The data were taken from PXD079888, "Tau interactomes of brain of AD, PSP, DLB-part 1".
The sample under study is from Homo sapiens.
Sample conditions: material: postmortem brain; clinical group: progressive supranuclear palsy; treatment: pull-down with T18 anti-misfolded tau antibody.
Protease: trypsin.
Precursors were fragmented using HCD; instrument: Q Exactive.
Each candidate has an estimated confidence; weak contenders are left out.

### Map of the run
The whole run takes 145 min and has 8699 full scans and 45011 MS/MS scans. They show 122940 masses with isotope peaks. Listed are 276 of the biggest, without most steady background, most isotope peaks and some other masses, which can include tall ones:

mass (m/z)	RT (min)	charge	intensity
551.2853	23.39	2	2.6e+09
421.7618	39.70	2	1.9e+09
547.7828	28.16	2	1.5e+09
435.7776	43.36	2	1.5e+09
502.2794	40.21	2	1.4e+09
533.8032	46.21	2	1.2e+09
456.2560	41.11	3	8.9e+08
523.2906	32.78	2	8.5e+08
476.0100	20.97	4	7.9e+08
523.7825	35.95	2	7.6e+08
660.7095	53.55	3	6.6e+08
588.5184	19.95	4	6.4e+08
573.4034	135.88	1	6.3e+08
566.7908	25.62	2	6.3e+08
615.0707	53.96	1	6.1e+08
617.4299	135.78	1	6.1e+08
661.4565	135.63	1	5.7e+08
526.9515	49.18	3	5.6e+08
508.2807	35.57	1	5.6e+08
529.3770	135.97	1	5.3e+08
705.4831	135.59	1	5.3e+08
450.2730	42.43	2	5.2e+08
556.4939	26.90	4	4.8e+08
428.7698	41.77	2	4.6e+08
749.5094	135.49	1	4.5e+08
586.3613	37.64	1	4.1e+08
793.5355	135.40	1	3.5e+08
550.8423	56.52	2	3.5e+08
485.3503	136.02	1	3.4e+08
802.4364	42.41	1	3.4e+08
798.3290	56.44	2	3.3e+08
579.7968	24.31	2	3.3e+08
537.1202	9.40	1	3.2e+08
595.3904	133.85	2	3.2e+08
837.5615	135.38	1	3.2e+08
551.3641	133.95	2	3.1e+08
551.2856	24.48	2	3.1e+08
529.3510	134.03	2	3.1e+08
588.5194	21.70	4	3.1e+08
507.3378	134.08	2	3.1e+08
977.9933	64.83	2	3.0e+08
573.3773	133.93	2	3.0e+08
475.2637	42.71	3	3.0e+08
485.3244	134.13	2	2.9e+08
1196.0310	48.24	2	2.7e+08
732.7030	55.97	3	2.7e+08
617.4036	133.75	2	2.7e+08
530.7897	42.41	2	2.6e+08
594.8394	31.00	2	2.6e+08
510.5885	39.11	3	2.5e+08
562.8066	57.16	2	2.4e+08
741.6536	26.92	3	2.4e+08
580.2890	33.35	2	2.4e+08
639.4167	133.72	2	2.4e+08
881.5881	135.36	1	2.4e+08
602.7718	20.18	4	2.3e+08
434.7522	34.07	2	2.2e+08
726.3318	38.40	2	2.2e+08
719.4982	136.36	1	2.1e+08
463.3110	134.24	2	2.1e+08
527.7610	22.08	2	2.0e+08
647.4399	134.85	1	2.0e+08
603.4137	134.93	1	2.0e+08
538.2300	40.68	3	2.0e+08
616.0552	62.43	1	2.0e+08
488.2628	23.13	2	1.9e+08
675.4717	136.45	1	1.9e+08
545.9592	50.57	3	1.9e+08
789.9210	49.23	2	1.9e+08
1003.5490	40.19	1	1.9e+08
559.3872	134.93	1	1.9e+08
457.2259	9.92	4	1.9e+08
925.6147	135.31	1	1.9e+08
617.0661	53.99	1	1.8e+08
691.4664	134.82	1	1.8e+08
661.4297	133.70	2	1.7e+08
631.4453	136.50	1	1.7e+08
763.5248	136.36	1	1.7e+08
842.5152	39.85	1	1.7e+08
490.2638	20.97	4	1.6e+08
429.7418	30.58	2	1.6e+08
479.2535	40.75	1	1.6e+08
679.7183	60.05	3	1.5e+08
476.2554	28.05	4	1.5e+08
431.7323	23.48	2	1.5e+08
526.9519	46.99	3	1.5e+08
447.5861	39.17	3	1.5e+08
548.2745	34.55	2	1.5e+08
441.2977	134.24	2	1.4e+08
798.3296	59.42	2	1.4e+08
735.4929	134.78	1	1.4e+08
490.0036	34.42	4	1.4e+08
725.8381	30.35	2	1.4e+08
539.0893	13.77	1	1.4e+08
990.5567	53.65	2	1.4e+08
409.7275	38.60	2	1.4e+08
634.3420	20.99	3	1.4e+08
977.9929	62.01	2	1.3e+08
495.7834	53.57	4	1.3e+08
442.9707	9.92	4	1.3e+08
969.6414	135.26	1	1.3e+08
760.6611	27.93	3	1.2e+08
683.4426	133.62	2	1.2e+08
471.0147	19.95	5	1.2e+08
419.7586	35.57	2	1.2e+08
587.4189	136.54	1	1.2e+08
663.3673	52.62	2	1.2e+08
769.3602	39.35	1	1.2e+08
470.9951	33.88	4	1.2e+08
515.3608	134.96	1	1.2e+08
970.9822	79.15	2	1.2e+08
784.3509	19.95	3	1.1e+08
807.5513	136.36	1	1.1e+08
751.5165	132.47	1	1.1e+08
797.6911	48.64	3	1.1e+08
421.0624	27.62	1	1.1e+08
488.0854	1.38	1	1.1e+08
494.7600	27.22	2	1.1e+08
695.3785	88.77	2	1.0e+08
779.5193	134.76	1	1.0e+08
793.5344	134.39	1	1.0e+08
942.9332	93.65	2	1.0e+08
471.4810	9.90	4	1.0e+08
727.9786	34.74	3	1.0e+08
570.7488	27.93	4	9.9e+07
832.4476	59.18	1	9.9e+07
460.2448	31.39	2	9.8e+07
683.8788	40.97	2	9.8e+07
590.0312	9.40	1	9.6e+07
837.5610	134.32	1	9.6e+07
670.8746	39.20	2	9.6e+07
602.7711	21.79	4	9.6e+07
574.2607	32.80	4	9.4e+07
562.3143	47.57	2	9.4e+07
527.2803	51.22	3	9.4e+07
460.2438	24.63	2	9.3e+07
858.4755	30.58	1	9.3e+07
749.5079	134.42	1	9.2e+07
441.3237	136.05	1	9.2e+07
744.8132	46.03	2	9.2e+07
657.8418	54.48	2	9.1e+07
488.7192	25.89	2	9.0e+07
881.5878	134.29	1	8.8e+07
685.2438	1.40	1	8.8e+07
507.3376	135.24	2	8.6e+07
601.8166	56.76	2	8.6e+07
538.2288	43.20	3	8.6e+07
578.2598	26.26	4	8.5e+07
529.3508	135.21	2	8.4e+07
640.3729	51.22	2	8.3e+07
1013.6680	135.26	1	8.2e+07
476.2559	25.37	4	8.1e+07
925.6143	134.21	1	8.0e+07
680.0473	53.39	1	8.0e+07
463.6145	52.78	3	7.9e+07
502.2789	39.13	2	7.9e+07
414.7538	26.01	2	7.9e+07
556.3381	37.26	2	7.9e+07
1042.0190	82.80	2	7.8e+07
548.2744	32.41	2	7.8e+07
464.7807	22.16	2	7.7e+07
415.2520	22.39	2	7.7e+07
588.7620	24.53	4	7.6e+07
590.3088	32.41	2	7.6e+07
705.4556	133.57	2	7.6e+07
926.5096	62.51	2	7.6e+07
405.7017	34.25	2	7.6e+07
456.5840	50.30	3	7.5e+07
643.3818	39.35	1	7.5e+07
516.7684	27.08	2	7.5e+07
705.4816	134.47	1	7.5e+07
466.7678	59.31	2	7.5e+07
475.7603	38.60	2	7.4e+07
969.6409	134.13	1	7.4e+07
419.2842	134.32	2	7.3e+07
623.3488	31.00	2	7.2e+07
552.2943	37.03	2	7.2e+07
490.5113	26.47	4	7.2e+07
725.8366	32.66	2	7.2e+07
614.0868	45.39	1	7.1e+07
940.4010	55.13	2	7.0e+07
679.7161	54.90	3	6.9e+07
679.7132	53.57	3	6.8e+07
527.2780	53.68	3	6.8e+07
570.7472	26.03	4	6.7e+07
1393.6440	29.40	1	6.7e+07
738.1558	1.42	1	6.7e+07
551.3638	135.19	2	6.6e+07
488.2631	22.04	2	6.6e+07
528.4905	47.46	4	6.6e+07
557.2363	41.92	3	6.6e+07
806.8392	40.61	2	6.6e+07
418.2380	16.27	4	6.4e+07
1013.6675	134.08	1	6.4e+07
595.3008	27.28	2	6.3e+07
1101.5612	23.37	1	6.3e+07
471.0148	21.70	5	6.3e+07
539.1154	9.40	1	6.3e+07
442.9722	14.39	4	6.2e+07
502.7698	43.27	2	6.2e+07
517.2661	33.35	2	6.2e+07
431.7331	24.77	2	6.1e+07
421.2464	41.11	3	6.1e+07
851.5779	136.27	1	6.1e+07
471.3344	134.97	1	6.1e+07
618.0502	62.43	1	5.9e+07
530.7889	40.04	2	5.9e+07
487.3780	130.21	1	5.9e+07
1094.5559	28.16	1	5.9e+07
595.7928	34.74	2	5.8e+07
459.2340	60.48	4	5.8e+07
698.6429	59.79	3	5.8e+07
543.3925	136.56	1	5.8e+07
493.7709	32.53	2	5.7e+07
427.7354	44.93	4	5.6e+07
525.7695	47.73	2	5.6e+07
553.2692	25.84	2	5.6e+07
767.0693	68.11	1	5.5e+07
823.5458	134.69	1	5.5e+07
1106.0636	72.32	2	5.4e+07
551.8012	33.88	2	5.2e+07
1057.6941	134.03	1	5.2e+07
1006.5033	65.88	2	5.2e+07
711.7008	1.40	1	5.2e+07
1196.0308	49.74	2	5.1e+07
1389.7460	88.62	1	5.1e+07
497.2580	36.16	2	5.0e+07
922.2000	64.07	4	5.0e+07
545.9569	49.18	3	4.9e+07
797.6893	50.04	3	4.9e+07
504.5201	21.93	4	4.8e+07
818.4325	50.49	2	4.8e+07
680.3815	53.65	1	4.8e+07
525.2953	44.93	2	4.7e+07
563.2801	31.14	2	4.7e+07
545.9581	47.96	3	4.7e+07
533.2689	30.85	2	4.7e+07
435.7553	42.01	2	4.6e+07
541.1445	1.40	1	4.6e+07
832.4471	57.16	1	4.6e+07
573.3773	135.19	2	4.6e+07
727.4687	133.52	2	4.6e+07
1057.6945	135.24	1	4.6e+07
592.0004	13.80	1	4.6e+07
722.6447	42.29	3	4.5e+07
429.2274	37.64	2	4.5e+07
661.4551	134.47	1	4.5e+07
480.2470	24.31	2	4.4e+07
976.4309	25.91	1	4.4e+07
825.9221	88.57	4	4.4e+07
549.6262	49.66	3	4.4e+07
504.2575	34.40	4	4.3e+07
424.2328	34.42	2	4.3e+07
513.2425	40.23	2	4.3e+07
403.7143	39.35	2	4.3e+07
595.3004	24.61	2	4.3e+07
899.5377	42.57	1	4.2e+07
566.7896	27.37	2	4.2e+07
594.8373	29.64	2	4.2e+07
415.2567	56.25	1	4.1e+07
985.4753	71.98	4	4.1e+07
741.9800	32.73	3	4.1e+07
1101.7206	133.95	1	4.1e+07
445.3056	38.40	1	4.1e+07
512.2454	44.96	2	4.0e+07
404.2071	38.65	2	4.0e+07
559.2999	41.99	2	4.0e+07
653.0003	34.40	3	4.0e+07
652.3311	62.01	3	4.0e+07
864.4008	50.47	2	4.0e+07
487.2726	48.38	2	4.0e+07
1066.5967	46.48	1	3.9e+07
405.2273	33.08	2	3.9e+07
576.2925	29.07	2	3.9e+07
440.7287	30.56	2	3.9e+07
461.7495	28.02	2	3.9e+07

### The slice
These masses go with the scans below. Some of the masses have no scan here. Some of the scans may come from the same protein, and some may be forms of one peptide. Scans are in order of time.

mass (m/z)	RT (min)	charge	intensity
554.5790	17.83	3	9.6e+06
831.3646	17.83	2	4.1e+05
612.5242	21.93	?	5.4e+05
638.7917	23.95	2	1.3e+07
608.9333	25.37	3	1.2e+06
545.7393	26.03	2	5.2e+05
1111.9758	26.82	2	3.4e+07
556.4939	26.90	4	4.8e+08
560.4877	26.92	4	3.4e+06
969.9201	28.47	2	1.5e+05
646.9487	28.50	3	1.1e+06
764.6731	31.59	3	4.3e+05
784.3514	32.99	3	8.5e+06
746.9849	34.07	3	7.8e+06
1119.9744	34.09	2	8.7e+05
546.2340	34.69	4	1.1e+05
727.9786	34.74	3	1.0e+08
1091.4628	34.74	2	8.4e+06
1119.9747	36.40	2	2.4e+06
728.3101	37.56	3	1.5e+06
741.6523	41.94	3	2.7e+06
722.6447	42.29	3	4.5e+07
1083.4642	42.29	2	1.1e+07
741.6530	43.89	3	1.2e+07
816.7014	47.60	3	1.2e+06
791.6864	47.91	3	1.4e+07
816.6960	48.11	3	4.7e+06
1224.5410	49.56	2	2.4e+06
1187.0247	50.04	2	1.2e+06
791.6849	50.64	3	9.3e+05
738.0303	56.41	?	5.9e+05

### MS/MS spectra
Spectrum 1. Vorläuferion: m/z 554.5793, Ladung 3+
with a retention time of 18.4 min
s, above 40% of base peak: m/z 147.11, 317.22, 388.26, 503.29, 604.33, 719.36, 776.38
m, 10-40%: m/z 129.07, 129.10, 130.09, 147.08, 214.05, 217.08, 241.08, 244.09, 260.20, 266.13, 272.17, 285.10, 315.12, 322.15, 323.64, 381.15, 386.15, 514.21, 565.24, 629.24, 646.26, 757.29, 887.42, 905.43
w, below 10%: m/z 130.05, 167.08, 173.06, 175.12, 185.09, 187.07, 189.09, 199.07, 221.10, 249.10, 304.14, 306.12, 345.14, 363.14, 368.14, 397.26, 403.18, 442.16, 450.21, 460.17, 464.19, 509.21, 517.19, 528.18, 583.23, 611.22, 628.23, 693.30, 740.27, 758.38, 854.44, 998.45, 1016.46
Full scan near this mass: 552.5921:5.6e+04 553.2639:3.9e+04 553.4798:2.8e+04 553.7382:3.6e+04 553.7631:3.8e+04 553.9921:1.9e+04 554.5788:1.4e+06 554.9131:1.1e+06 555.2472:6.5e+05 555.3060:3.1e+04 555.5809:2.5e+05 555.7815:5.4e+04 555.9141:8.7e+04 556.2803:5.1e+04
What it could be:
- TM(+15.99)HQDQEGDTDAGLK 0.98
Source protein: Microtubule-associated protein tau (MAPT, P10636)
Matched peaks:
int. AG 129.07
y1-H2O 129.10
y1-NH3 130.09
y1 147.11
int. GD 173.06
b2-CH4SO 185.09
int. EG 187.07
int. DT-CO 189.09
int. DT-H2O 199.07
int. DT 217.08
int. QD 244.09
b4-NH3^2 249.10
y2 260.20
int. HQ 266.13
int. M(+15.99)H 285.10
b5-H2O^2 306.12
b5^2 315.12
y3 317.22
b3-CH4SO 322.15
int. TDAG 345.14
b3-H2O 368.14
int. HQD 381.15
b3 386.15
y4 388.26
b4-CH4SO 450.21
y5 503.29
int. HQDQ 509.21
b4 514.21
b5-CH4SO 565.24
y6 604.33
b5-H2O 611.22
b5 629.24
b6-CH4SO 693.30
y7 719.36
b6-NH3 740.27
b6 757.29
y8-H2O 758.38
y8 776.38
y9-H2O 887.42
y9 905.43
y10-NH3 1016.46

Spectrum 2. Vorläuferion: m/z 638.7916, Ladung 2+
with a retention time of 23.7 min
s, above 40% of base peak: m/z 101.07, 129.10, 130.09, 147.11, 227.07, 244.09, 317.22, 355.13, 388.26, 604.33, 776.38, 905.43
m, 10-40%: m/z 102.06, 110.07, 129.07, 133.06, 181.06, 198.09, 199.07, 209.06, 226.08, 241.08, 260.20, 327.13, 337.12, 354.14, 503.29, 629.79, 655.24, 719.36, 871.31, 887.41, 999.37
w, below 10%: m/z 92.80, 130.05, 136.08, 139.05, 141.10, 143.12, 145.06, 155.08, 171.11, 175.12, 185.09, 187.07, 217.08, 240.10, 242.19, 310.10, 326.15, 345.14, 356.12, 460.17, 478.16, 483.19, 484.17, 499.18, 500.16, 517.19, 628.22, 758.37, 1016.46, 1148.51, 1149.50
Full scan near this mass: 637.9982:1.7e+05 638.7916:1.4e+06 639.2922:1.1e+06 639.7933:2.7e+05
Compared with scan 1, the neutral mass is about 385.15 Da lighter. Recurring here: that scan's y2, y3, y4, y5, y6, y7, y8 and y9. Shifted by that mass: that scan's b5 to 244.09 (b2 here).
What it could be:
- QDQEGDTDAGLK 0.99
Source protein: Microtubule-associated protein tau (MAPT, P10636)
Matched peaks:
a1 101.07
Imm-E 102.06
int. AG 129.07
y1-H2O 129.10
y1-NH3 130.09
int. GL-CO 143.12
y1 147.11
int. GL 171.11
int. EG 187.07
int. DT-H2O 199.07
int. DT 217.08
b2-H2O 226.08
b2-NH3 227.07
y2-H2O 242.19
b2 244.09
y2 260.20
y3 317.22
int. TDAG 345.14
b3-H2O 354.14
b3-NH3 355.13
y4 388.26
b4-H2O 483.19
b4-NH3 484.17
y5 503.29
y6 604.33
parent-H2O^2 629.79
b6-H2O 655.24
y7 719.36
y8-H2O 758.37
y8 776.38
b8-H2O 871.31
y9-H2O 887.41
y9 905.43
b10-H2O 999.37
y10-NH3 1016.46
y11 1148.51
y11 isotope 1149.50

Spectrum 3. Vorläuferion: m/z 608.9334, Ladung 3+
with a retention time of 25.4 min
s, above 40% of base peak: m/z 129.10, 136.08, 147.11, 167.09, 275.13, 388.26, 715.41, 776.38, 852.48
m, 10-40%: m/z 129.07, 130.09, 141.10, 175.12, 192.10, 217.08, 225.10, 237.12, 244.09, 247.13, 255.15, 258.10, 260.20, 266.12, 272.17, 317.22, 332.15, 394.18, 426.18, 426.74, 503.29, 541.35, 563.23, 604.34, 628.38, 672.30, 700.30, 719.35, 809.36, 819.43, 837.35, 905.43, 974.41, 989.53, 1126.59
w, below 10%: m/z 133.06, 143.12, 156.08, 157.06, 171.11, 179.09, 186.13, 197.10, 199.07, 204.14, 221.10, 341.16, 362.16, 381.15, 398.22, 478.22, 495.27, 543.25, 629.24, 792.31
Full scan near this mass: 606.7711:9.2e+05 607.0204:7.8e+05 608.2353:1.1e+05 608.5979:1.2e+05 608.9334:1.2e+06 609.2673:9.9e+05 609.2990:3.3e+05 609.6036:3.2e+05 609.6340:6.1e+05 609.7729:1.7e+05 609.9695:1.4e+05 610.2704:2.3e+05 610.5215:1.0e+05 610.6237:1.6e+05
Against scan 1, the neutral mass is about 163.06 Da heavier. Shared peaks include scan 1's y2, y3, y4, y5, y6, y7, y8 and y9. Shifted by that mass: scan 1's b5 to 792.31 (b6 here).
What it could be:
- YTM(+15.99)HQDQEGDTDAGLK 0.98
Source protein: Microtubule-associated protein tau (MAPT, P10636)
Matched peaks:
y1-H2O 129.10
y1-NH3 130.09
Imm-Y 136.08
y1 147.11
a2 237.12
int. DAG 244.09
y2 260.20
y3 317.22
int. HQD 381.15
y4 388.26
y5 503.29
y6 604.34
y7 719.35
y8 776.38
b6 792.31
y9 905.43

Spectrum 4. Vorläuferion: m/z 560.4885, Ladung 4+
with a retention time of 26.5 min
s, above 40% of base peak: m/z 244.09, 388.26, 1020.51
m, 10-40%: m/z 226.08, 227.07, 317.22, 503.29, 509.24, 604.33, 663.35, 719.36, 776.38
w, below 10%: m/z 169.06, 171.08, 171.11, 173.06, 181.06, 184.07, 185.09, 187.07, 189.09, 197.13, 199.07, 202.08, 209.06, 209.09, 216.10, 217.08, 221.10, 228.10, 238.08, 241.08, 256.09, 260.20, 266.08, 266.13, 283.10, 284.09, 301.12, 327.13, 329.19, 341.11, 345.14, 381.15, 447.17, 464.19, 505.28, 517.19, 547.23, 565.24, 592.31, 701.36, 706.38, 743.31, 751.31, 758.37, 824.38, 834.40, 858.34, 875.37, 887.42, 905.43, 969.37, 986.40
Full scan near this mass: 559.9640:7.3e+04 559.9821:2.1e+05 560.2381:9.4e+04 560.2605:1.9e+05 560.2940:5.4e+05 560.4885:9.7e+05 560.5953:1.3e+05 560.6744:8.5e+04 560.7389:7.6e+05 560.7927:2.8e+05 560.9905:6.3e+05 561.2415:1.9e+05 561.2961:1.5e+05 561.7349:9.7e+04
What it could be:
- DQGGYTM(+15.99)H(+57.02)QDQEGDTDAGLK 0.45
- DQGGYTM(+15.99)HQD(+57.02)QEGDTDAGLK 0.20
The peaks do not settle the modification site.
Source protein: Microtubule-associated protein tau (MAPT, P10636), if the peptide is right
Matched peaks for the leading candidate:
int. EG-H2O 169.06
int. GL 171.11
int. GD 173.06
int. EG 187.07
int. DT-CO 189.09
int. DT-H2O 199.07
a2 216.10
int. DT 217.08
b2-H2O 226.08
b2-NH3 227.07
b2 244.09
y2 260.20
b3-H2O 283.10
b3-NH3 284.09
b3 301.12
y3 317.22
b4-NH3 341.11
int. TDAG 345.14
y4 388.26
y5 503.29
y6 604.33
y7-H2O 701.36
y7 719.36
y8-H2O 758.37
y8 776.38
y9-H2O 887.42
y9 905.43

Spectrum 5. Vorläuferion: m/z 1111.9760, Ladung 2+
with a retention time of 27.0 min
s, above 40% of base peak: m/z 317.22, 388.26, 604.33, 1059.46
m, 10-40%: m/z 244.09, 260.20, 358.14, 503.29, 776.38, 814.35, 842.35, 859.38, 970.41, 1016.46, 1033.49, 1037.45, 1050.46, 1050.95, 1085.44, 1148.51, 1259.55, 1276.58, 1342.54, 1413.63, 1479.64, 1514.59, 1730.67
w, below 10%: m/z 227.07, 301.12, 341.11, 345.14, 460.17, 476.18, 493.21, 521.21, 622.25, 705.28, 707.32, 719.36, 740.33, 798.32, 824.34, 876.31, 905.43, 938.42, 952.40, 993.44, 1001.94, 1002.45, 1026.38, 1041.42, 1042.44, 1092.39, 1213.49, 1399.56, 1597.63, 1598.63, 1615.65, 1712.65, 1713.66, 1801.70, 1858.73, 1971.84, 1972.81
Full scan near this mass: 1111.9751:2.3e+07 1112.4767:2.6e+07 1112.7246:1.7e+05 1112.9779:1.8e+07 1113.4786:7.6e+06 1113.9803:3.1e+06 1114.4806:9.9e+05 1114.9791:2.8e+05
What it could be: no peptide assigned

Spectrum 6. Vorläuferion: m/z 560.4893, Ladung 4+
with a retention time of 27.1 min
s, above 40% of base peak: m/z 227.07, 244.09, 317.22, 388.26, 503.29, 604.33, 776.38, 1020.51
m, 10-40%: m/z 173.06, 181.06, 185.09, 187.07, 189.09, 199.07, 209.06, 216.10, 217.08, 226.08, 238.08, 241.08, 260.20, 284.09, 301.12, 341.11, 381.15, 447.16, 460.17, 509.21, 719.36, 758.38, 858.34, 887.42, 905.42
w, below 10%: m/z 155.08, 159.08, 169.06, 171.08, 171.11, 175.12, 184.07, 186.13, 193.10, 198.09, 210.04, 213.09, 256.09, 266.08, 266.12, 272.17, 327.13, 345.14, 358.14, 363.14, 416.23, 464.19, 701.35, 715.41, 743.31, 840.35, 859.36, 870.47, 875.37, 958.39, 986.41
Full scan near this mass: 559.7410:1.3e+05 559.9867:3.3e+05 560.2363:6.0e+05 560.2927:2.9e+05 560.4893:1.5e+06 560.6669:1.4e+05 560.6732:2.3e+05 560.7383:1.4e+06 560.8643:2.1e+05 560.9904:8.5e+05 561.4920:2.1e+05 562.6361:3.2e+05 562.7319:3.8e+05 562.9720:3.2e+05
What it could be:
- DQGGYTM(+15.99)H(+57.02)QDQEGDTDAGLK 0.45
- DQGGYTM(+15.99)HQD(+57.02)QEGDTDAGLK 0.20
The peaks do not settle the modification site.
Source protein: Microtubule-associated protein tau (MAPT, P10636), if the peptide is right
Matched peaks for the leading candidate:
int. EG-CO 159.08
int. EG-H2O 169.06
int. GL 171.11
int. GD 173.06
int. EG 187.07
int. DT-CO 189.09
int. DT-H2O 199.07
a2 216.10
int. DT 217.08
b2-H2O 226.08
b2-NH3 227.07
b2 244.09
y2 260.20
b3-NH3 284.09
b3 301.12
y3 317.22
b4-NH3 341.11
int. TDAG 345.14
b4 358.14
y4 388.26
y5 503.29
y6 604.33
y7-H2O 701.35
y7 719.36
y8 776.38
y9-H2O 887.42
y9 905.42

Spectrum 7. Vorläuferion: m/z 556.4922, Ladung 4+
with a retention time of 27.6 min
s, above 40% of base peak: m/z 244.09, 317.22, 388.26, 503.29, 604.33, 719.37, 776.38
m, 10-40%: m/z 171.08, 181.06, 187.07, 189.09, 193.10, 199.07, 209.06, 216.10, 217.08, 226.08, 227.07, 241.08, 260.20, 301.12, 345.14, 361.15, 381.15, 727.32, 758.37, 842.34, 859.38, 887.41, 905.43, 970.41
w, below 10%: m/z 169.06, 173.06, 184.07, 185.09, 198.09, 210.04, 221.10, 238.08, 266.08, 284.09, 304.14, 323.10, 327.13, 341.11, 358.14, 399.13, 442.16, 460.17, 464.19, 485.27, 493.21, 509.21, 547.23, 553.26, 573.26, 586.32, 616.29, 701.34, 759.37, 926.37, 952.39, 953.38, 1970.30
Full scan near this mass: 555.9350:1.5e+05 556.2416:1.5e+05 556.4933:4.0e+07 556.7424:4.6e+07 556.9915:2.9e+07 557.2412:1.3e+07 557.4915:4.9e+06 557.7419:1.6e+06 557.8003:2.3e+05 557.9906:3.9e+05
What it could be:
- DQGGYTMH(+57.02)QDQEGDTDAGLK 0.30
- DQGGYTM(+57.02)HQDQEGDTDAGLK 0.25
- DQGGYTMHQD(+57.02)QEGDTDAGLK 0.15
The peaks do not settle the modification site.
Source protein: Microtubule-associated protein tau (MAPT, P10636), if the peptide is right
Matched peaks for the leading candidate:
int. EG-H2O 169.06
int. GD 173.06
int. EG 187.07
int. DT-CO 189.09
int. DT-H2O 199.07
a2 216.10
int. DT 217.08
b2-H2O 226.08
b2-NH3 227.07
b2 244.09
y2 260.20
b3-NH3 284.09
b3 301.12
y3 317.22
b4-NH3 341.11
int. TDAG 345.14
b4 358.14
y4 388.26
y5-H2O 485.27
y5 503.29
y6-H2O 586.32
y6 604.33
y7-H2O 701.34
y7 719.37
y13-NH3^2 727.32
y8-H2O 758.37
y8 776.38
y9-H2O 887.41
y9 905.43

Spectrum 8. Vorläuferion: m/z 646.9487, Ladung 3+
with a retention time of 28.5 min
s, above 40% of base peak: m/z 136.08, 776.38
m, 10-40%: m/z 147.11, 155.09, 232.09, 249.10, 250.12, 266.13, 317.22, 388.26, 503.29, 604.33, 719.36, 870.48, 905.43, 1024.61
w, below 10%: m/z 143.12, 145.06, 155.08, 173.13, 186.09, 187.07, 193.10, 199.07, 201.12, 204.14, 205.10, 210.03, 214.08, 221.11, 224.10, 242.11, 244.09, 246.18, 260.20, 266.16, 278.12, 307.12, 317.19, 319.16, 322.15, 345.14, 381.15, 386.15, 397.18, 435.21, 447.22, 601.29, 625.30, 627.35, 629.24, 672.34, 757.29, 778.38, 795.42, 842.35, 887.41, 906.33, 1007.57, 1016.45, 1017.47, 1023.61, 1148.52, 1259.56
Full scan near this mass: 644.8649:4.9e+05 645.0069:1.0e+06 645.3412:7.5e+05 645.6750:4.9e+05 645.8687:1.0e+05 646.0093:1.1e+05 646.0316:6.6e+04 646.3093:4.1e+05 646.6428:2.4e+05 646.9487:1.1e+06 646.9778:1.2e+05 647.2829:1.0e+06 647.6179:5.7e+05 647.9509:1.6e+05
Against scan 3, this peptide measures about 114.05 Da heavier. Recurring here: scan 3's y2, y3, y4, y5, y6, y7, y8 and y9.
What it could be:
- GGYTM(+15.99)HQDQEGDTDAGLK 0.98
Source protein: Microtubule-associated protein tau (MAPT, P10636)
Matched peaks:
Imm-Y 136.08
y1 147.11
int. EG 187.07
int. QD 244.09
a3 250.12
y2 260.20
int. HQ 266.13
b3 278.12
y3 317.22
int. TDAG 345.14
int. HQD 381.15
int. TM(+15.99)H 386.15
y4 388.26
y5 503.29
y6 604.33
y7 719.36
y8 776.38
b8-CH4SO 842.35
y9-H2O 887.41
y9 905.43
y10-NH3 1016.45
y11 1148.52
y12-NH3 1259.56

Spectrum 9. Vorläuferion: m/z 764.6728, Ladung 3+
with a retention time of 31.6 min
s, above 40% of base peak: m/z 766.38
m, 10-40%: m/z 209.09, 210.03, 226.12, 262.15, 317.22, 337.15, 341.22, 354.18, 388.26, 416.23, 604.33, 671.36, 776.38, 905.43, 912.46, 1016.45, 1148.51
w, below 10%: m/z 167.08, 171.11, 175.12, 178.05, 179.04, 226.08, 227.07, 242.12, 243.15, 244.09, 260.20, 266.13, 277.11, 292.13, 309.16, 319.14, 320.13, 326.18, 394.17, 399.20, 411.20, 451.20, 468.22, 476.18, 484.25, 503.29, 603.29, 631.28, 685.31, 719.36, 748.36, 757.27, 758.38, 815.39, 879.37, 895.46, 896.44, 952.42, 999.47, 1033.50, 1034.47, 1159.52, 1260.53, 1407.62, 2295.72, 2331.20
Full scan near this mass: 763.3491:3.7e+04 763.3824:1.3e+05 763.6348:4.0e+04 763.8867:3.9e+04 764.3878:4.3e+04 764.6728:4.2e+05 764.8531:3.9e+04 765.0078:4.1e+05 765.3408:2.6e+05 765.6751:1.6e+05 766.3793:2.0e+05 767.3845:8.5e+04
Compared with scan 8, this peptide measures about 353.17 Da heavier. Recurring here: scan 8's y3, y4, y5, y6, y7, y8, y9 and y11. Shifted by that mass: that scan's b3 to 631.28 (b6 here).
What it could be:
- KD(-18.01)QGGYTM(+15.99)HQDQEGDTDAGLK 0.90
Source protein: Microtubule-associated protein tau (MAPT, P10636)
Matched peaks:
b2-NH3 209.09
b2 226.12
int. DAG 244.09
y2 260.20
y3 317.22
a3 326.18
b3-NH3 337.15
b3 354.18
y4 388.26
b4-NH3 394.17
b4 411.20
b5-NH3 451.20
b5 468.22
y5 503.29
y6 604.33
b6 631.28
y7 719.36
y8-H2O 758.38
y8 776.38
b8 879.37
y9 905.43
y10-NH3 1016.45
y11 1148.51

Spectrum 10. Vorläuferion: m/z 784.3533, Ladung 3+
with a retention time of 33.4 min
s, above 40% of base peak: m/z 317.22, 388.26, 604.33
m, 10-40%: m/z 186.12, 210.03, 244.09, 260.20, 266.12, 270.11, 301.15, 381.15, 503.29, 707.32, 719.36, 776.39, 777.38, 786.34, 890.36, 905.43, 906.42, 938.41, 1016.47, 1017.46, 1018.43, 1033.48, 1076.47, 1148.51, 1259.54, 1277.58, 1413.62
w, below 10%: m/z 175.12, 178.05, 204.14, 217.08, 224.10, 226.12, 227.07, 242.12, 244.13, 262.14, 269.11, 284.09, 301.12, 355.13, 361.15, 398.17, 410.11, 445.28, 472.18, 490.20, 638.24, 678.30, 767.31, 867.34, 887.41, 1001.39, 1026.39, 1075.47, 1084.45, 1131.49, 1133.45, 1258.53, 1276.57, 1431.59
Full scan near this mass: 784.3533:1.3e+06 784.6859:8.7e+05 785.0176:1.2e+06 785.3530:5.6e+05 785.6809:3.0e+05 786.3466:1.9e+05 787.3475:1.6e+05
Relative to scan 2, the neutral mass is about 1074.47 Da heavier. Shared peaks include that scan's y3, y4, y5, y6, y7, y8, y9 and y11.
What it could be:
- (+57.02)-KDQGGYTMHQDQEGDTDAGLK 0.80
- K(+57.02)DQGGYTMHQDQEGDTDAGLK 0.10
The peaks do not settle the modification site.
Source protein: Microtubule-associated protein tau (MAPT, P10636)
Matched peaks for the leading candidate:
b1 186.12
int. DT 217.08
int. DQ 244.09
y2 260.20
int. MH 269.11
int. DQG 301.12
b2 301.15
y3 317.22
int. HQD 381.15
y4 388.26
y5 503.29
y6 604.33
y13^2 707.32
y7 719.36
y8 776.39
y9-H2O 887.41
y9 905.43
b8 938.41
y10-NH3 1016.47
y10 1033.48
b9 1075.47
y11-NH3 1131.49
y11 1148.51
y12-NH3 1259.54
y12 1276.57
y12 isotope 1277.58
y13 1413.62

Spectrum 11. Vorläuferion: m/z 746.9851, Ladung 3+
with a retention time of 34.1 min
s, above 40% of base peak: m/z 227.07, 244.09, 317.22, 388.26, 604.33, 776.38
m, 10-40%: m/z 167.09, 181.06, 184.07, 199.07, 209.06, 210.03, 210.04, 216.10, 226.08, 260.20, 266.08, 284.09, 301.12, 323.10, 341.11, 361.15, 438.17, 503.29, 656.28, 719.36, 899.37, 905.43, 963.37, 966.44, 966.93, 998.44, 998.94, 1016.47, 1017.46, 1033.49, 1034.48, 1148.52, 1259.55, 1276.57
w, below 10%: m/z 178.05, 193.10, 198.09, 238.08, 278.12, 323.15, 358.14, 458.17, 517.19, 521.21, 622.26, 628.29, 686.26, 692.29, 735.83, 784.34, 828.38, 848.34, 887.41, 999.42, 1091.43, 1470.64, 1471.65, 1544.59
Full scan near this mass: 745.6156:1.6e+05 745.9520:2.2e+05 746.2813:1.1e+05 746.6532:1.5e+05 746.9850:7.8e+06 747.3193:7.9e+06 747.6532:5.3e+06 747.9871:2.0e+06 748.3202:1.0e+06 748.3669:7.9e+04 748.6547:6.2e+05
Relative to scan 8, this peptide measures about 300.11 Da heavier. The peaks in common include scan 8's y3, y4, y5, y6, y7, y8, y9 and y11.
What it could be:
- DQGGYTM(+15.99)H(+57.02)QDQEGDTDAGLK 0.90
Source protein: Microtubule-associated protein tau (MAPT, P10636)
Matched peaks:
a2 216.10
b2-H2O 226.08
b2-NH3 227.07
b2 244.09
y2 260.20
b3-NH3 284.09
b3 301.12
y3 317.22
int. H(+57.02)Q 323.15
b4-NH3 341.11
b4 358.14
y4 388.26
int. H(+57.02)QD 438.17
y5 503.29
y6 604.33
y7 719.36
y13^2 735.83
y8 776.38
y9-H2O 887.41
b8-CH4SO 899.37
y9 905.43
b8 963.37
y18^2 998.44
y18^2 isotope 998.94
y10-NH3 1016.47
y10 1033.49
b9 1091.43
y11 1148.52
y12-NH3 1259.55
y12 1276.57
y13 1470.64
y13 isotope 1471.65

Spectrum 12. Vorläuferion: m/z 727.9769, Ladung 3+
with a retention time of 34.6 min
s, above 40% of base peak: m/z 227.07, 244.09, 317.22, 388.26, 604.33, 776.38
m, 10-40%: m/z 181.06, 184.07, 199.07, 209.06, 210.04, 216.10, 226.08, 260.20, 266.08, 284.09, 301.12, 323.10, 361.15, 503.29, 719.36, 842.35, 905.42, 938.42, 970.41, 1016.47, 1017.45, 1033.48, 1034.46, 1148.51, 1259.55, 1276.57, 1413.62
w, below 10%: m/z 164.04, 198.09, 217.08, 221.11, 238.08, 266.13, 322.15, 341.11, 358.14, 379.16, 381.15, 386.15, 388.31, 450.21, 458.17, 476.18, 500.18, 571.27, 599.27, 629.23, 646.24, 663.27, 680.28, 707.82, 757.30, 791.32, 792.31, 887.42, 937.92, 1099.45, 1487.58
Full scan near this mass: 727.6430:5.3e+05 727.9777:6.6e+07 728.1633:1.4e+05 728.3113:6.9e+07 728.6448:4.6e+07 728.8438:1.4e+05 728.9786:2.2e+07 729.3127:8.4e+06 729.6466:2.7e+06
Relative to scan 11, this peptide measures about 57.02 Da lighter. Shared peaks include that scan's y5, y6, y7, y8, y9, y10, y11 and y12. Shifted by that mass: scan 11's y13 to 1413.62.
What it could be:
- DQGGYTM(+15.99)HQDQEGDTDAGLK 0.98
Source protein: Microtubule-associated protein tau (MAPT, P10636)
Matched peaks:
int. DT-H2O 199.07
a2 216.10
int. DT 217.08
b2-H2O 226.08
b2-NH3 227.07
b2 244.09
y2 260.20
int. HQ 266.13
b3-NH3 284.09
b3 301.12
y3 317.22
b4-NH3 341.11
b4 358.14
int. GGYT 379.16
int. HQD 381.15
int. TM(+15.99)H 386.15
y4 388.26
y5 503.29
y6 604.33
y7 719.36
y8 776.38
b8-CH4SO 842.35
y9-H2O 887.42
y9 905.42
b9-CH4SO 970.41
y10 1033.48
y11 1148.51
y12-NH3 1259.55
y12 1276.57
y13 1413.62

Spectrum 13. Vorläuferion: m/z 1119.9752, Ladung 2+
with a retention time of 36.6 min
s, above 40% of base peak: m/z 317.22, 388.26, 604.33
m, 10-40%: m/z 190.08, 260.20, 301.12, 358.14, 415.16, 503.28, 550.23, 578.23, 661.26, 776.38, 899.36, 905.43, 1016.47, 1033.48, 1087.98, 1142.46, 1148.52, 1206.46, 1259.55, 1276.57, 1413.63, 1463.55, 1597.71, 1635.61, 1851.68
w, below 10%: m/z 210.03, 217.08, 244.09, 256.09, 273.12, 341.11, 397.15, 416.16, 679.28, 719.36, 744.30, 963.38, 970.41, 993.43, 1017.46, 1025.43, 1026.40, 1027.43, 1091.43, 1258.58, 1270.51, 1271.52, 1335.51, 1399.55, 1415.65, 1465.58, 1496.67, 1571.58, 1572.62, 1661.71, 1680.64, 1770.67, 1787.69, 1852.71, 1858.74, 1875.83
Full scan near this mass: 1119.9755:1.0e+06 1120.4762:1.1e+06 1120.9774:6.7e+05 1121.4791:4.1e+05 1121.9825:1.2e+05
The same neutral mass as scan 11, at another charge, but 2 min later. A modification may sit on another residue here, which would move the fragments between the two sites. Shared peaks include scan 11's y5, y6, y7, y8, y9, y10, y11 and y12.
What it could be:
- (+57.02)-DQGGYTM(+15.99)HQDQEGDTDAGLK 0.65
- D(+57.02)QGGYTM(+15.99)HQDQEGDTDAGLK 0.10
The peaks do not settle the modification site.
Source protein: Microtubule-associated protein tau (MAPT, P10636), if the peptide is right
Matched peaks for the leading candidate:
int. DT 217.08
int. QD 244.09
y2 260.20
a2 273.12
b2 301.12
y3 317.22
b3-NH3 341.11
b3 358.14
y4 388.26
b4-H2O 397.15
b4 415.16
y5 503.28
a5 550.23
b5 578.23
y6 604.33
b6-H2O 661.26
b6 679.28
y7 719.36
y8 776.38
b8-CH4SO 899.36
y9 905.43
y10-NH3 1016.47
y19-NH3^2 1025.43
b9-CH4SO 1027.43
y10 1033.48
parent-CH4SO^2 1087.98
b9 1091.43
b10-CH4SO 1142.46
y11 1148.52
b10 1206.46
y12-H2O 1258.58
y12-NH3 1259.55
b11-CH4SO 1270.51
b11-CH4SO isotope 1271.52
y12 1276.57
b12-CH4SO 1399.55
y13 1413.63
b12 1463.55
y14-CH4SO 1496.67
y15-CH4SO 1597.71
b14 1635.61
y15 1661.71
b16-CH4SO 1787.69
b16 1851.68

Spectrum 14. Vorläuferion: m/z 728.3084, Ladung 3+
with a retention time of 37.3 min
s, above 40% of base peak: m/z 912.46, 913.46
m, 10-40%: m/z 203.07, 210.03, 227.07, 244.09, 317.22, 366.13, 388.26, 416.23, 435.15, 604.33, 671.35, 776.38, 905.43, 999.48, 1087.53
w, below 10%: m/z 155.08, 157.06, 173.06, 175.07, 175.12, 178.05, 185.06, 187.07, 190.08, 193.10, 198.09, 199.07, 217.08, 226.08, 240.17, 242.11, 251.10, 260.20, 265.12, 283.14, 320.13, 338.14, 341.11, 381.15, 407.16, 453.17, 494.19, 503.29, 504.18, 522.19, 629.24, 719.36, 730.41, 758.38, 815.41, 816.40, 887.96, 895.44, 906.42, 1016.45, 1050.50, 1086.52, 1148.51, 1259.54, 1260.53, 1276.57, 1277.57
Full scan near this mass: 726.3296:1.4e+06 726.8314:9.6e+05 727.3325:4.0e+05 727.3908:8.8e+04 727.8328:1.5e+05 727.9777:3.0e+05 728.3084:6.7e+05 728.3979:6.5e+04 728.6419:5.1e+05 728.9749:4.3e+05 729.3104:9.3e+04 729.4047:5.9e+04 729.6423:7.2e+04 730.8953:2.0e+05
What it could be:
- DQGGYTM(+15.99)HQDQEGDTDAGLK at M+1 0.80
Source protein: Microtubule-associated protein tau (MAPT, P10636), if the peptide is right
Matched peaks:
b2-H2O 226.08
b2-NH3 227.07
b2 244.09
y2 260.20
y3 317.22
b4-NH3 341.11
int. HQD 381.15
y4 388.26
y5 503.29
b5-NH3 504.18
y6 604.33
y7 719.36
y8 776.38
y9 905.43
y11 1148.51
y12-NH3 1259.54
y12-NH3 isotope 1260.53
y12 1276.57
y12 isotope 1277.57

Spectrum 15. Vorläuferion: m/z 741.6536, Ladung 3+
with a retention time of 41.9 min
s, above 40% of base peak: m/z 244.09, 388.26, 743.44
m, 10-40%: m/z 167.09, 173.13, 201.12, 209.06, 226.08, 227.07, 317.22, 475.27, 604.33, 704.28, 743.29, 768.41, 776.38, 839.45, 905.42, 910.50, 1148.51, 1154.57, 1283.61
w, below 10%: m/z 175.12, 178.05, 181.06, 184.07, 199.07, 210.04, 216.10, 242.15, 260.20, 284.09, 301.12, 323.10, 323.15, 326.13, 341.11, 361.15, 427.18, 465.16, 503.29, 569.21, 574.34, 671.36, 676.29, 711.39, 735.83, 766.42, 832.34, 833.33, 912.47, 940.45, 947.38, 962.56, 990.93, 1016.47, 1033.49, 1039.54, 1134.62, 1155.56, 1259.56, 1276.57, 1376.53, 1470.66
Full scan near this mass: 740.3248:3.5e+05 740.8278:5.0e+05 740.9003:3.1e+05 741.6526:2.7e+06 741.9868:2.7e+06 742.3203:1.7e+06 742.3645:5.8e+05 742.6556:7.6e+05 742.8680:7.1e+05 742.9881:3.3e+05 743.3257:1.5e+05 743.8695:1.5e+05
Compared with scan 11, the neutral mass is about 15.99 Da lighter. Recurring here: that scan's y6, y8, y9, y10, y11, y12, y13 and y13^2. Shifted by that mass: scan 11's b8 to 947.38.
What it could be:
- DQGGYTMH(+57.02)QDQEGDTDAGLK 0.90
Source protein: Microtubule-associated protein tau (MAPT, P10636)
Matched peaks:
a2 216.10
b2-H2O 226.08
b2-NH3 227.07
int. AGL 242.15
b2 244.09
y2 260.20
b3-NH3 284.09
b3 301.12
y3 317.22
b4-NH3 341.11
y4 388.26
y5 503.29
y6 604.33
y13^2 735.83
y8 776.38
y9 905.42
b8 947.38
y10-NH3 1016.47
y10 1033.49
y11 1148.51
y12-NH3 1259.56
y12 1276.57
y13 1470.66

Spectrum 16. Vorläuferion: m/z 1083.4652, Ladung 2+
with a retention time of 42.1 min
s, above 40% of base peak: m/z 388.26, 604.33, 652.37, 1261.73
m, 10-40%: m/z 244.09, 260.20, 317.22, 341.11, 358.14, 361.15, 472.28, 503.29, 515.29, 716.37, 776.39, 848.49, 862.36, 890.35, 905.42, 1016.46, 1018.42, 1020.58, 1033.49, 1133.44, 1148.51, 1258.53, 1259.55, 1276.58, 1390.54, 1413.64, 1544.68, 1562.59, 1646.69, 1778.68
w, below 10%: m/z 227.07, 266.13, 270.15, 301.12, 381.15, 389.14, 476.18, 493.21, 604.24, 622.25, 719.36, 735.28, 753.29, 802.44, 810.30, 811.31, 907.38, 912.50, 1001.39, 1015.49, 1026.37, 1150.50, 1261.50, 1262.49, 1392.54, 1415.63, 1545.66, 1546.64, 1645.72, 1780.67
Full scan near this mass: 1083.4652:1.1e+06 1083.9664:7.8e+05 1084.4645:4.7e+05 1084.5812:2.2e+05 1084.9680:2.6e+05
Against scan 12, this peptide measures about 15.99 Da lighter. The peaks in common include that scan's y6, y7, y8, y9, y10, y11, y12 and y13.
What it could be:
- DQGGYTMHQDQEGDTDAGLK 0.99
Source protein: Microtubule-associated protein tau (MAPT, P10636)
Matched peaks:
b2-NH3 227.07
b2 244.09
y2 260.20
int. HQ 266.13
b3 301.12
y3 317.22
b4-NH3 341.11
b4 358.14
int. HQD 381.15
y4 388.26
y5 503.29
b6-H2O 604.24
y6 604.33
b6 622.25
y7 719.36
b7-H2O 735.28
b7 753.29
y8 776.39
a8 862.36
b8 890.35
y9 905.42
b9-NH3 1001.39
y10-H2O 1015.49
y10-NH3 1016.46
b9 1018.42
y10 1033.49
b10 1133.44
y11 1148.51
y12-NH3 1259.55
b11 1261.50
y12 1276.58
b12 1390.54
y13 1413.64
y14 1544.68
b14 1562.59
y15 1645.72
b16 1778.68

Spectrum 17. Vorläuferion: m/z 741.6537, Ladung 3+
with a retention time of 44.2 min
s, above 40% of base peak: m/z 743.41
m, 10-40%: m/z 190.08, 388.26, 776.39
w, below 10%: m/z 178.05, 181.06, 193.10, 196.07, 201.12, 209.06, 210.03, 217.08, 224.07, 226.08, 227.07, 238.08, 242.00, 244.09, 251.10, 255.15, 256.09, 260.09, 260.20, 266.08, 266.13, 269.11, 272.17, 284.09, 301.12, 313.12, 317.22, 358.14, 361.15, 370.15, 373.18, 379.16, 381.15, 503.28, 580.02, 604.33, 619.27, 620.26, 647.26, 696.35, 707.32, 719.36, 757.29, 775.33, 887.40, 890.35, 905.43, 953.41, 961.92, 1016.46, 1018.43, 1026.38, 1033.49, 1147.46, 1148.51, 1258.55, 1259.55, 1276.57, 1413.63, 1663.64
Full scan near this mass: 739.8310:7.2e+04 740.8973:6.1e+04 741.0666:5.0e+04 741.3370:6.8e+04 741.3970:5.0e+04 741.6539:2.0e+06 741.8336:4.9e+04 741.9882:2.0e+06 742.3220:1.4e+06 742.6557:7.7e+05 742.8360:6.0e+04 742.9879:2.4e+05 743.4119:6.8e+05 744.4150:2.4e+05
Same precursor as scan 15, but 2 min later. A modification may sit on another residue here, which would move the fragments between the two sites. The peaks in common include that scan's y4, y5, y6, y8, y9, y10, y11 and y12.
What it could be:
- DQGGYTM(+57.02)HQDQEGDTDAGLK 0.65
Source protein: Microtubule-associated protein tau (MAPT, P10636), if the peptide is right
Matched peaks:
b2-H2O 226.08
b2-NH3 227.07
b2 244.09
y2 260.20
b3-NH3 284.09
b3 301.12
y3 317.22
b4 358.14
int. GGYT 379.16
int. HQD 381.15
y4 388.26
y5 503.28
y6 604.33
y13^2 707.32
y7 719.36
y8 776.39
y9 905.43
y17-NH3^2 953.41
y17^2 961.92
y10-NH3 1016.46
y10 1033.49
y11 1148.51
y12-NH3 1259.55
y12 1276.57
y13 1413.63

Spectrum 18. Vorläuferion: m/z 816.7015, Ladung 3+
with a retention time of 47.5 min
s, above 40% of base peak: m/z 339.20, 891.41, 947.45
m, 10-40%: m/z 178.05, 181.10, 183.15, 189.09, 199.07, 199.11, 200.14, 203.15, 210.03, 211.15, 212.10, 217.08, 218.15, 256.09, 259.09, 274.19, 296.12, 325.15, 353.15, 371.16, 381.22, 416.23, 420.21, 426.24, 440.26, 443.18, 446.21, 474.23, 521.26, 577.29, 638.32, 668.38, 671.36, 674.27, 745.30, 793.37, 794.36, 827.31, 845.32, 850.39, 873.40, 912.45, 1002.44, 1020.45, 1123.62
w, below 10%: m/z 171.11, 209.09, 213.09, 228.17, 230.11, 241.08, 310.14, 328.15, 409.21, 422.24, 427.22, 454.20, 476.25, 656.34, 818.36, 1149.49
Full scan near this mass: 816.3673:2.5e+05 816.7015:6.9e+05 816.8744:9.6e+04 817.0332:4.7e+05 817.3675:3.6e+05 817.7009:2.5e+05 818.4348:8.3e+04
What it could be: no reliable match

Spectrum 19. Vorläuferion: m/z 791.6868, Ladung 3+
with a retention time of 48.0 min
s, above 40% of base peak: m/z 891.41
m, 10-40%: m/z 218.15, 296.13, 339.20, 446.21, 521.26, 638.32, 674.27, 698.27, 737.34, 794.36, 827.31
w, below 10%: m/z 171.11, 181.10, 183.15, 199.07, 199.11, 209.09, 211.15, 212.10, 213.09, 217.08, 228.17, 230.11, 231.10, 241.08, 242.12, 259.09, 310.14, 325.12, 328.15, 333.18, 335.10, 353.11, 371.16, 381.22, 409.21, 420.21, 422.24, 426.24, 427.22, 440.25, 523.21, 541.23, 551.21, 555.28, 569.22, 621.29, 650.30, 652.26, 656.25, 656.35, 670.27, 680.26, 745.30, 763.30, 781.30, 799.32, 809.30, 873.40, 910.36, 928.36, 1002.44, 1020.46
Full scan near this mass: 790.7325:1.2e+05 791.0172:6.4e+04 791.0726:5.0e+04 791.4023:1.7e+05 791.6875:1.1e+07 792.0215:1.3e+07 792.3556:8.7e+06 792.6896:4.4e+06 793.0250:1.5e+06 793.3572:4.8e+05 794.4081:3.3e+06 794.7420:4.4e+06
What it could be:
- ESPLQTPTED(-18.01)GSEEPGSETSDAK 0.35
- ESPLQT(-18.01)PTEDGSEEPGSETSDAK 0.25
- ESPLQTPTEDGS(-18.01)EEPGSETSDAK 0.10
- ESPLQTPT(-18.01)EDGSEEPGSETSDAK 0.05
The peaks do not settle the modification site.
Source protein: Microtubule-associated protein tau (MAPT, P10636), if the peptide is right
Matched peaks for the leading candidate:
int. TP-CO 171.11
int. TP-H2O 181.10
int. PL-CO 183.15
b2-H2O 199.07
int. TP 199.11
int. PL 211.15
int. QT-H2O 212.10
int. TE-H2O 213.09
b2 217.08
y2 218.15
int. QT 230.11
int. TE 231.10
int. EE-H2O 241.08
int. PGS 242.12
int. EE 259.09
b3-H2O 296.13
int. PTE-H2O 310.14
int. PTE 328.15
y3 333.18
int. PLQ 339.20
int. EPGS 371.16
b4-H2O 409.21
y4 420.21
int. SPLQ 426.24
b4 427.22
int. PLQT 440.25
y9^2 446.21
y5 521.26
b5 555.28
int. PTED(-18.01)GS 569.22
b6-H2O 638.32
y6 650.30
y7 737.34
y8 794.36
y9-H2O 873.40
y9 891.41
y10-H2O 1002.44
y10 1020.46

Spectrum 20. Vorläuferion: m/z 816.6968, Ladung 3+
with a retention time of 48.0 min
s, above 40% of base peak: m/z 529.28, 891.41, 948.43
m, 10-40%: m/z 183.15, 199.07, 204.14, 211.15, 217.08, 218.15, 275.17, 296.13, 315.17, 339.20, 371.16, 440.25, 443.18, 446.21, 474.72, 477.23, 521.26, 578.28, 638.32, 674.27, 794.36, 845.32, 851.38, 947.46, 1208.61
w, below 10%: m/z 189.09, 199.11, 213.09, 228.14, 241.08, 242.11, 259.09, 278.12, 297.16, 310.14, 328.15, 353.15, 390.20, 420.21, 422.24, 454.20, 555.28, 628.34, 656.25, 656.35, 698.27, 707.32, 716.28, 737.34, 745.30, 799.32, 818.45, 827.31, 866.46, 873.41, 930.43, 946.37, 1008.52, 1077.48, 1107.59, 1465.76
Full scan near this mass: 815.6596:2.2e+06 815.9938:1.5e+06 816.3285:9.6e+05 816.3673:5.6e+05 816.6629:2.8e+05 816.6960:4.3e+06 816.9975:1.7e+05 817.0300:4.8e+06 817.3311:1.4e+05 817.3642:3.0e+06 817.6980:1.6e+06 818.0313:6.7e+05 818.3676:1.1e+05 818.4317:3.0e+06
What it could be:
- ESPLQTPTEDGSEEPGSETSDAK(+57.02) 0.60
- ESPLQTPTEDGSEEPGSETSD(+57.02)AK 0.15
The peaks do not settle the modification site.
Source protein: Microtubule-associated protein tau (MAPT, P10636), if the peptide is right
Matched peaks for the leading candidate:
a2 189.09
b2-H2O 199.07
y1 204.14
b2 217.08
int. PGS 242.11
y2 275.17
b3-H2O 296.13
int. PTE-H2O 310.14
int. PTE 328.15
int. PLQ 339.20
int. EPGS 371.16
y3 390.20
int. PLQT 440.25
int. PTED 443.18
y9^2 474.72
y4 477.23
b5 555.28
y5 578.28
b6-H2O 638.32
y6 707.32
y7 794.36
y8 851.38
y9-H2O 930.43
y9 948.43
y10 1077.48

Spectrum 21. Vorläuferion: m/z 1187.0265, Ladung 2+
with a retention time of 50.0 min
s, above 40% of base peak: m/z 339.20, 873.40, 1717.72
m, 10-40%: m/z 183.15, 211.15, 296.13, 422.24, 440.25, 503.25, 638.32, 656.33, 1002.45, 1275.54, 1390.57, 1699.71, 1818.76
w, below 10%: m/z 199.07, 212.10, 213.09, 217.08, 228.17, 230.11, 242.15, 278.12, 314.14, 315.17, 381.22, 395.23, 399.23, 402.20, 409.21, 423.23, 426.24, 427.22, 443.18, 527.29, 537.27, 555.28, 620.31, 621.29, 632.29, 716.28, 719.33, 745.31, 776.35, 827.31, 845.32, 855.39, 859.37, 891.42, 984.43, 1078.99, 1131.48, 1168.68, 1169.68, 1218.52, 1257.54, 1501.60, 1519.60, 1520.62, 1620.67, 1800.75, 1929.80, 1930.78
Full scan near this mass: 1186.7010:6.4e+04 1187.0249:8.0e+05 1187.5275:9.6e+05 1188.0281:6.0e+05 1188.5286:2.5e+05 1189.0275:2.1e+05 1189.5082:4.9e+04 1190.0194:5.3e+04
What it could be:
- ESPLQTPTEDGSEEPGSETSD(-18.01)AK 0.85
Source protein: Microtubule-associated protein tau (MAPT, P10636)
Matched peaks:
int. PL-CO 183.15
b2-H2O 199.07
int. PL 211.15
int. QT-H2O 212.10
b2 217.08
int. QT 230.11
int. LQ 242.15
b3-H2O 296.13
b3 314.14
y3 315.17
int. PLQ 339.20
a4 399.23
y4 402.20
b4-H2O 409.21
int. SPLQ 426.24
b4 427.22
int. PLQT 440.25
int. PTED 443.18
y5 503.25
a5 527.29
b5-H2O 537.27
b5 555.28
y6 632.29
b6-H2O 638.32
b6 656.33
y7 719.33
y8 776.35
y9-H2O 855.39
y17^2 859.37
y9 873.40
y10-H2O 984.43
y10 1002.45
y21^2 1078.99
y11 1131.48
y12 1218.52
y13-H2O 1257.54
y13 1275.54
y14 1390.57
y15-H2O 1501.60
y15 1519.60
y16 1620.67
y17-H2O 1699.71
y17 1717.72
y18-H2O 1800.75
y18 1818.76
y19-NH3 1929.80

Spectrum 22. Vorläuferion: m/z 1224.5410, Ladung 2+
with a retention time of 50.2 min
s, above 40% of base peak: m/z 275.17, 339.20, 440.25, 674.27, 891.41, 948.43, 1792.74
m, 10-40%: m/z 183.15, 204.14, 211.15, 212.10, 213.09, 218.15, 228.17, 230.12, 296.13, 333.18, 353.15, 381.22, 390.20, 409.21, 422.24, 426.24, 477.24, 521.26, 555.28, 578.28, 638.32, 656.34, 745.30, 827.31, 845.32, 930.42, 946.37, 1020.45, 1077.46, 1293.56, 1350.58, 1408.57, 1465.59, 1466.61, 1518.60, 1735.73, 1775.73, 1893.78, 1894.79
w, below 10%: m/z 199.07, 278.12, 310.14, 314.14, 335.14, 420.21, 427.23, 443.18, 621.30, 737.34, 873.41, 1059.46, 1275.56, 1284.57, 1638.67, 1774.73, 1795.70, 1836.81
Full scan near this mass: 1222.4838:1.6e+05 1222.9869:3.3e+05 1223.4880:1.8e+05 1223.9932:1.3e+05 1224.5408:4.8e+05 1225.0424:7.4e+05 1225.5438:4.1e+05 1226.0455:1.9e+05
What it could be:
- ESPLQTPTEDGSEE(+57.02)PGSETSDAK 0.35
- ESPLQTPTEDGSE(+57.02)EPGSETSDAK 0.20
- ESPLQTPTE(+57.02)DGSEEPGSETSDAK 0.05
The peaks do not settle the modification site.
Source protein: Microtubule-associated protein tau (MAPT, P10636), if the peptide is right
Matched peaks for the leading candidate:
b2-H2O 199.07
y2 218.15
b3-H2O 296.13
b3 314.14
y3 333.18
int. PLQ 339.20
b4-H2O 409.21
y4 420.21
int. SPLQ 426.24
b4 427.23
int. PLQT 440.25
int. PTED 443.18
y5 521.26
b5 555.28
b6-H2O 638.32
b6 656.34
y7 737.34
y9-H2O 873.41
y9 891.41
y10-H2O 1059.46
y10 1077.46
y12-H2O 1275.56
y12 1293.56
y13 1350.58
y14 1465.59
y17-H2O 1774.73
y17-NH3 1775.73
y17 1792.74
y18 1893.78
y18 isotope 1894.79

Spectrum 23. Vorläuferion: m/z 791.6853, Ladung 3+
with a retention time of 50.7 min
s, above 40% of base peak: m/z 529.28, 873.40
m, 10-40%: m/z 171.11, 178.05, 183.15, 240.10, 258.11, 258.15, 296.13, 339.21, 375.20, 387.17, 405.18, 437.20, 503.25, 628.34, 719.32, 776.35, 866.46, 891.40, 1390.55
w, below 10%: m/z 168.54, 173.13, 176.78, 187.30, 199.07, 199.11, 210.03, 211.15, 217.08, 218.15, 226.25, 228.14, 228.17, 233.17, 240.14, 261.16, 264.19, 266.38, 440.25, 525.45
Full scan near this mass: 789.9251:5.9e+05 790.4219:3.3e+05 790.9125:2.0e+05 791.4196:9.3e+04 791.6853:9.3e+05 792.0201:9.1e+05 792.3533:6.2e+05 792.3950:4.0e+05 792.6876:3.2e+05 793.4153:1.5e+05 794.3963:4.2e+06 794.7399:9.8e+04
What it could be:
- ESPLQTPTEDGSEEPGSETSD(-18.01)AK 0.25
- ESPLQTPTEDGSEEPGSETS(-18.01)DAK 0.10
The peaks do not settle the modification site.
Source protein: Microtubule-associated protein tau (MAPT, P10636), if the peptide is right
Matched peaks for the leading candidate:
b2-H2O 199.07
b2 217.08
y2 218.15
b3-H2O 296.13
int. PLQ 339.21
y9^2 437.20
int. PLQT 440.25
y5 503.25
y7 719.32
y8 776.35
y9 873.40

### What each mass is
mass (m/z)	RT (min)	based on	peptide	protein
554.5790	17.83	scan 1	TM(+15.99)HQDQEGDTDAGLK	MAPT
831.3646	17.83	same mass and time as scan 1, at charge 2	TM(+15.99)HQDQEGDTDAGLK	MAPT
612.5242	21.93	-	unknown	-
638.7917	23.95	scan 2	QDQEGDTDAGLK	MAPT
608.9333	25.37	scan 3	YTM(+15.99)HQDQEGDTDAGLK	MAPT
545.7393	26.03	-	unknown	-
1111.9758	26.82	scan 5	unknown	-
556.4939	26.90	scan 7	DQGGYTMH(+57.02)QDQEGDTDAGLK (only a guess)	MAPT, if the peptide is right
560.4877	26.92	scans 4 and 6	DQGGYTM(+15.99)H(+57.02)QDQEGDTDAGLK (only a guess)	MAPT, if the peptide is right
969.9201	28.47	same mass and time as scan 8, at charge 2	GGYTM(+15.99)HQDQEGDTDAGLK	MAPT
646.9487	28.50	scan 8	GGYTM(+15.99)HQDQEGDTDAGLK	MAPT
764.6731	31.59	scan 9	KD(-18.01)QGGYTM(+15.99)HQDQEGDTDAGLK	MAPT
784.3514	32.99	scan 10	(+57.02)-KDQGGYTMHQDQEGDTDAGLK (site uncertain)	MAPT
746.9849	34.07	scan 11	DQGGYTM(+15.99)H(+57.02)QDQEGDTDAGLK	MAPT
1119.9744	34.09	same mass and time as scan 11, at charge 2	DQGGYTM(+15.99)H(+57.02)QDQEGDTDAGLK	MAPT
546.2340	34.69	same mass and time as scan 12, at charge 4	DQGGYTM(+15.99)HQDQEGDTDAGLK	MAPT
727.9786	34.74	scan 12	DQGGYTM(+15.99)HQDQEGDTDAGLK	MAPT
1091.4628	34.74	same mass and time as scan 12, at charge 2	DQGGYTM(+15.99)HQDQEGDTDAGLK	MAPT
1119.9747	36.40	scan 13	(+57.02)-DQGGYTM(+15.99)HQDQEGDTDAGLK (uncertain)	MAPT, if the peptide is right
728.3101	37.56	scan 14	DQGGYTM(+15.99)HQDQEGDTDAGLK at M+1 (uncertain)	MAPT, if the peptide is right
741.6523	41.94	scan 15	DQGGYTMH(+57.02)QDQEGDTDAGLK	MAPT
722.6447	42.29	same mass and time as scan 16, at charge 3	DQGGYTMHQDQEGDTDAGLK	MAPT
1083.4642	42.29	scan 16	DQGGYTMHQDQEGDTDAGLK	MAPT
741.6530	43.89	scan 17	DQGGYTM(+57.02)HQDQEGDTDAGLK (uncertain)	MAPT, if the peptide is right
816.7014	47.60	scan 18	unknown	-
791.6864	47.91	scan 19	ESPLQTPTED(-18.01)GSEEPGSETSDAK (only a guess)	MAPT, if the peptide is right
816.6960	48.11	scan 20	ESPLQTPTEDGSEEPGSETSDAK(+57.02) (uncertain)	MAPT, if the peptide is right
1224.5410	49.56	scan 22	ESPLQTPTEDGSEE(+57.02)PGSETSDAK (only a guess)	MAPT, if the peptide is right
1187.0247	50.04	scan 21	ESPLQTPTEDGSEEPGSETSD(-18.01)AK	MAPT
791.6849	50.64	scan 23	ESPLQTPTEDGSEEPGSETSD(-18.01)AK (only a guess)	MAPT, if the peptide is right
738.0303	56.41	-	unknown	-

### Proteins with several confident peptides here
- Scans 1, 2, 3, 8, 9, 10, 11, 12, 15, 16 and 21: 7 peptides of Microtubule-associated protein tau (MAPT, P10636). These scans cover residues 24-67 of its 758 residues. Scans 4, 6, 7, 13, 14, 17, 19, 20, 22 and 23 may belong here too.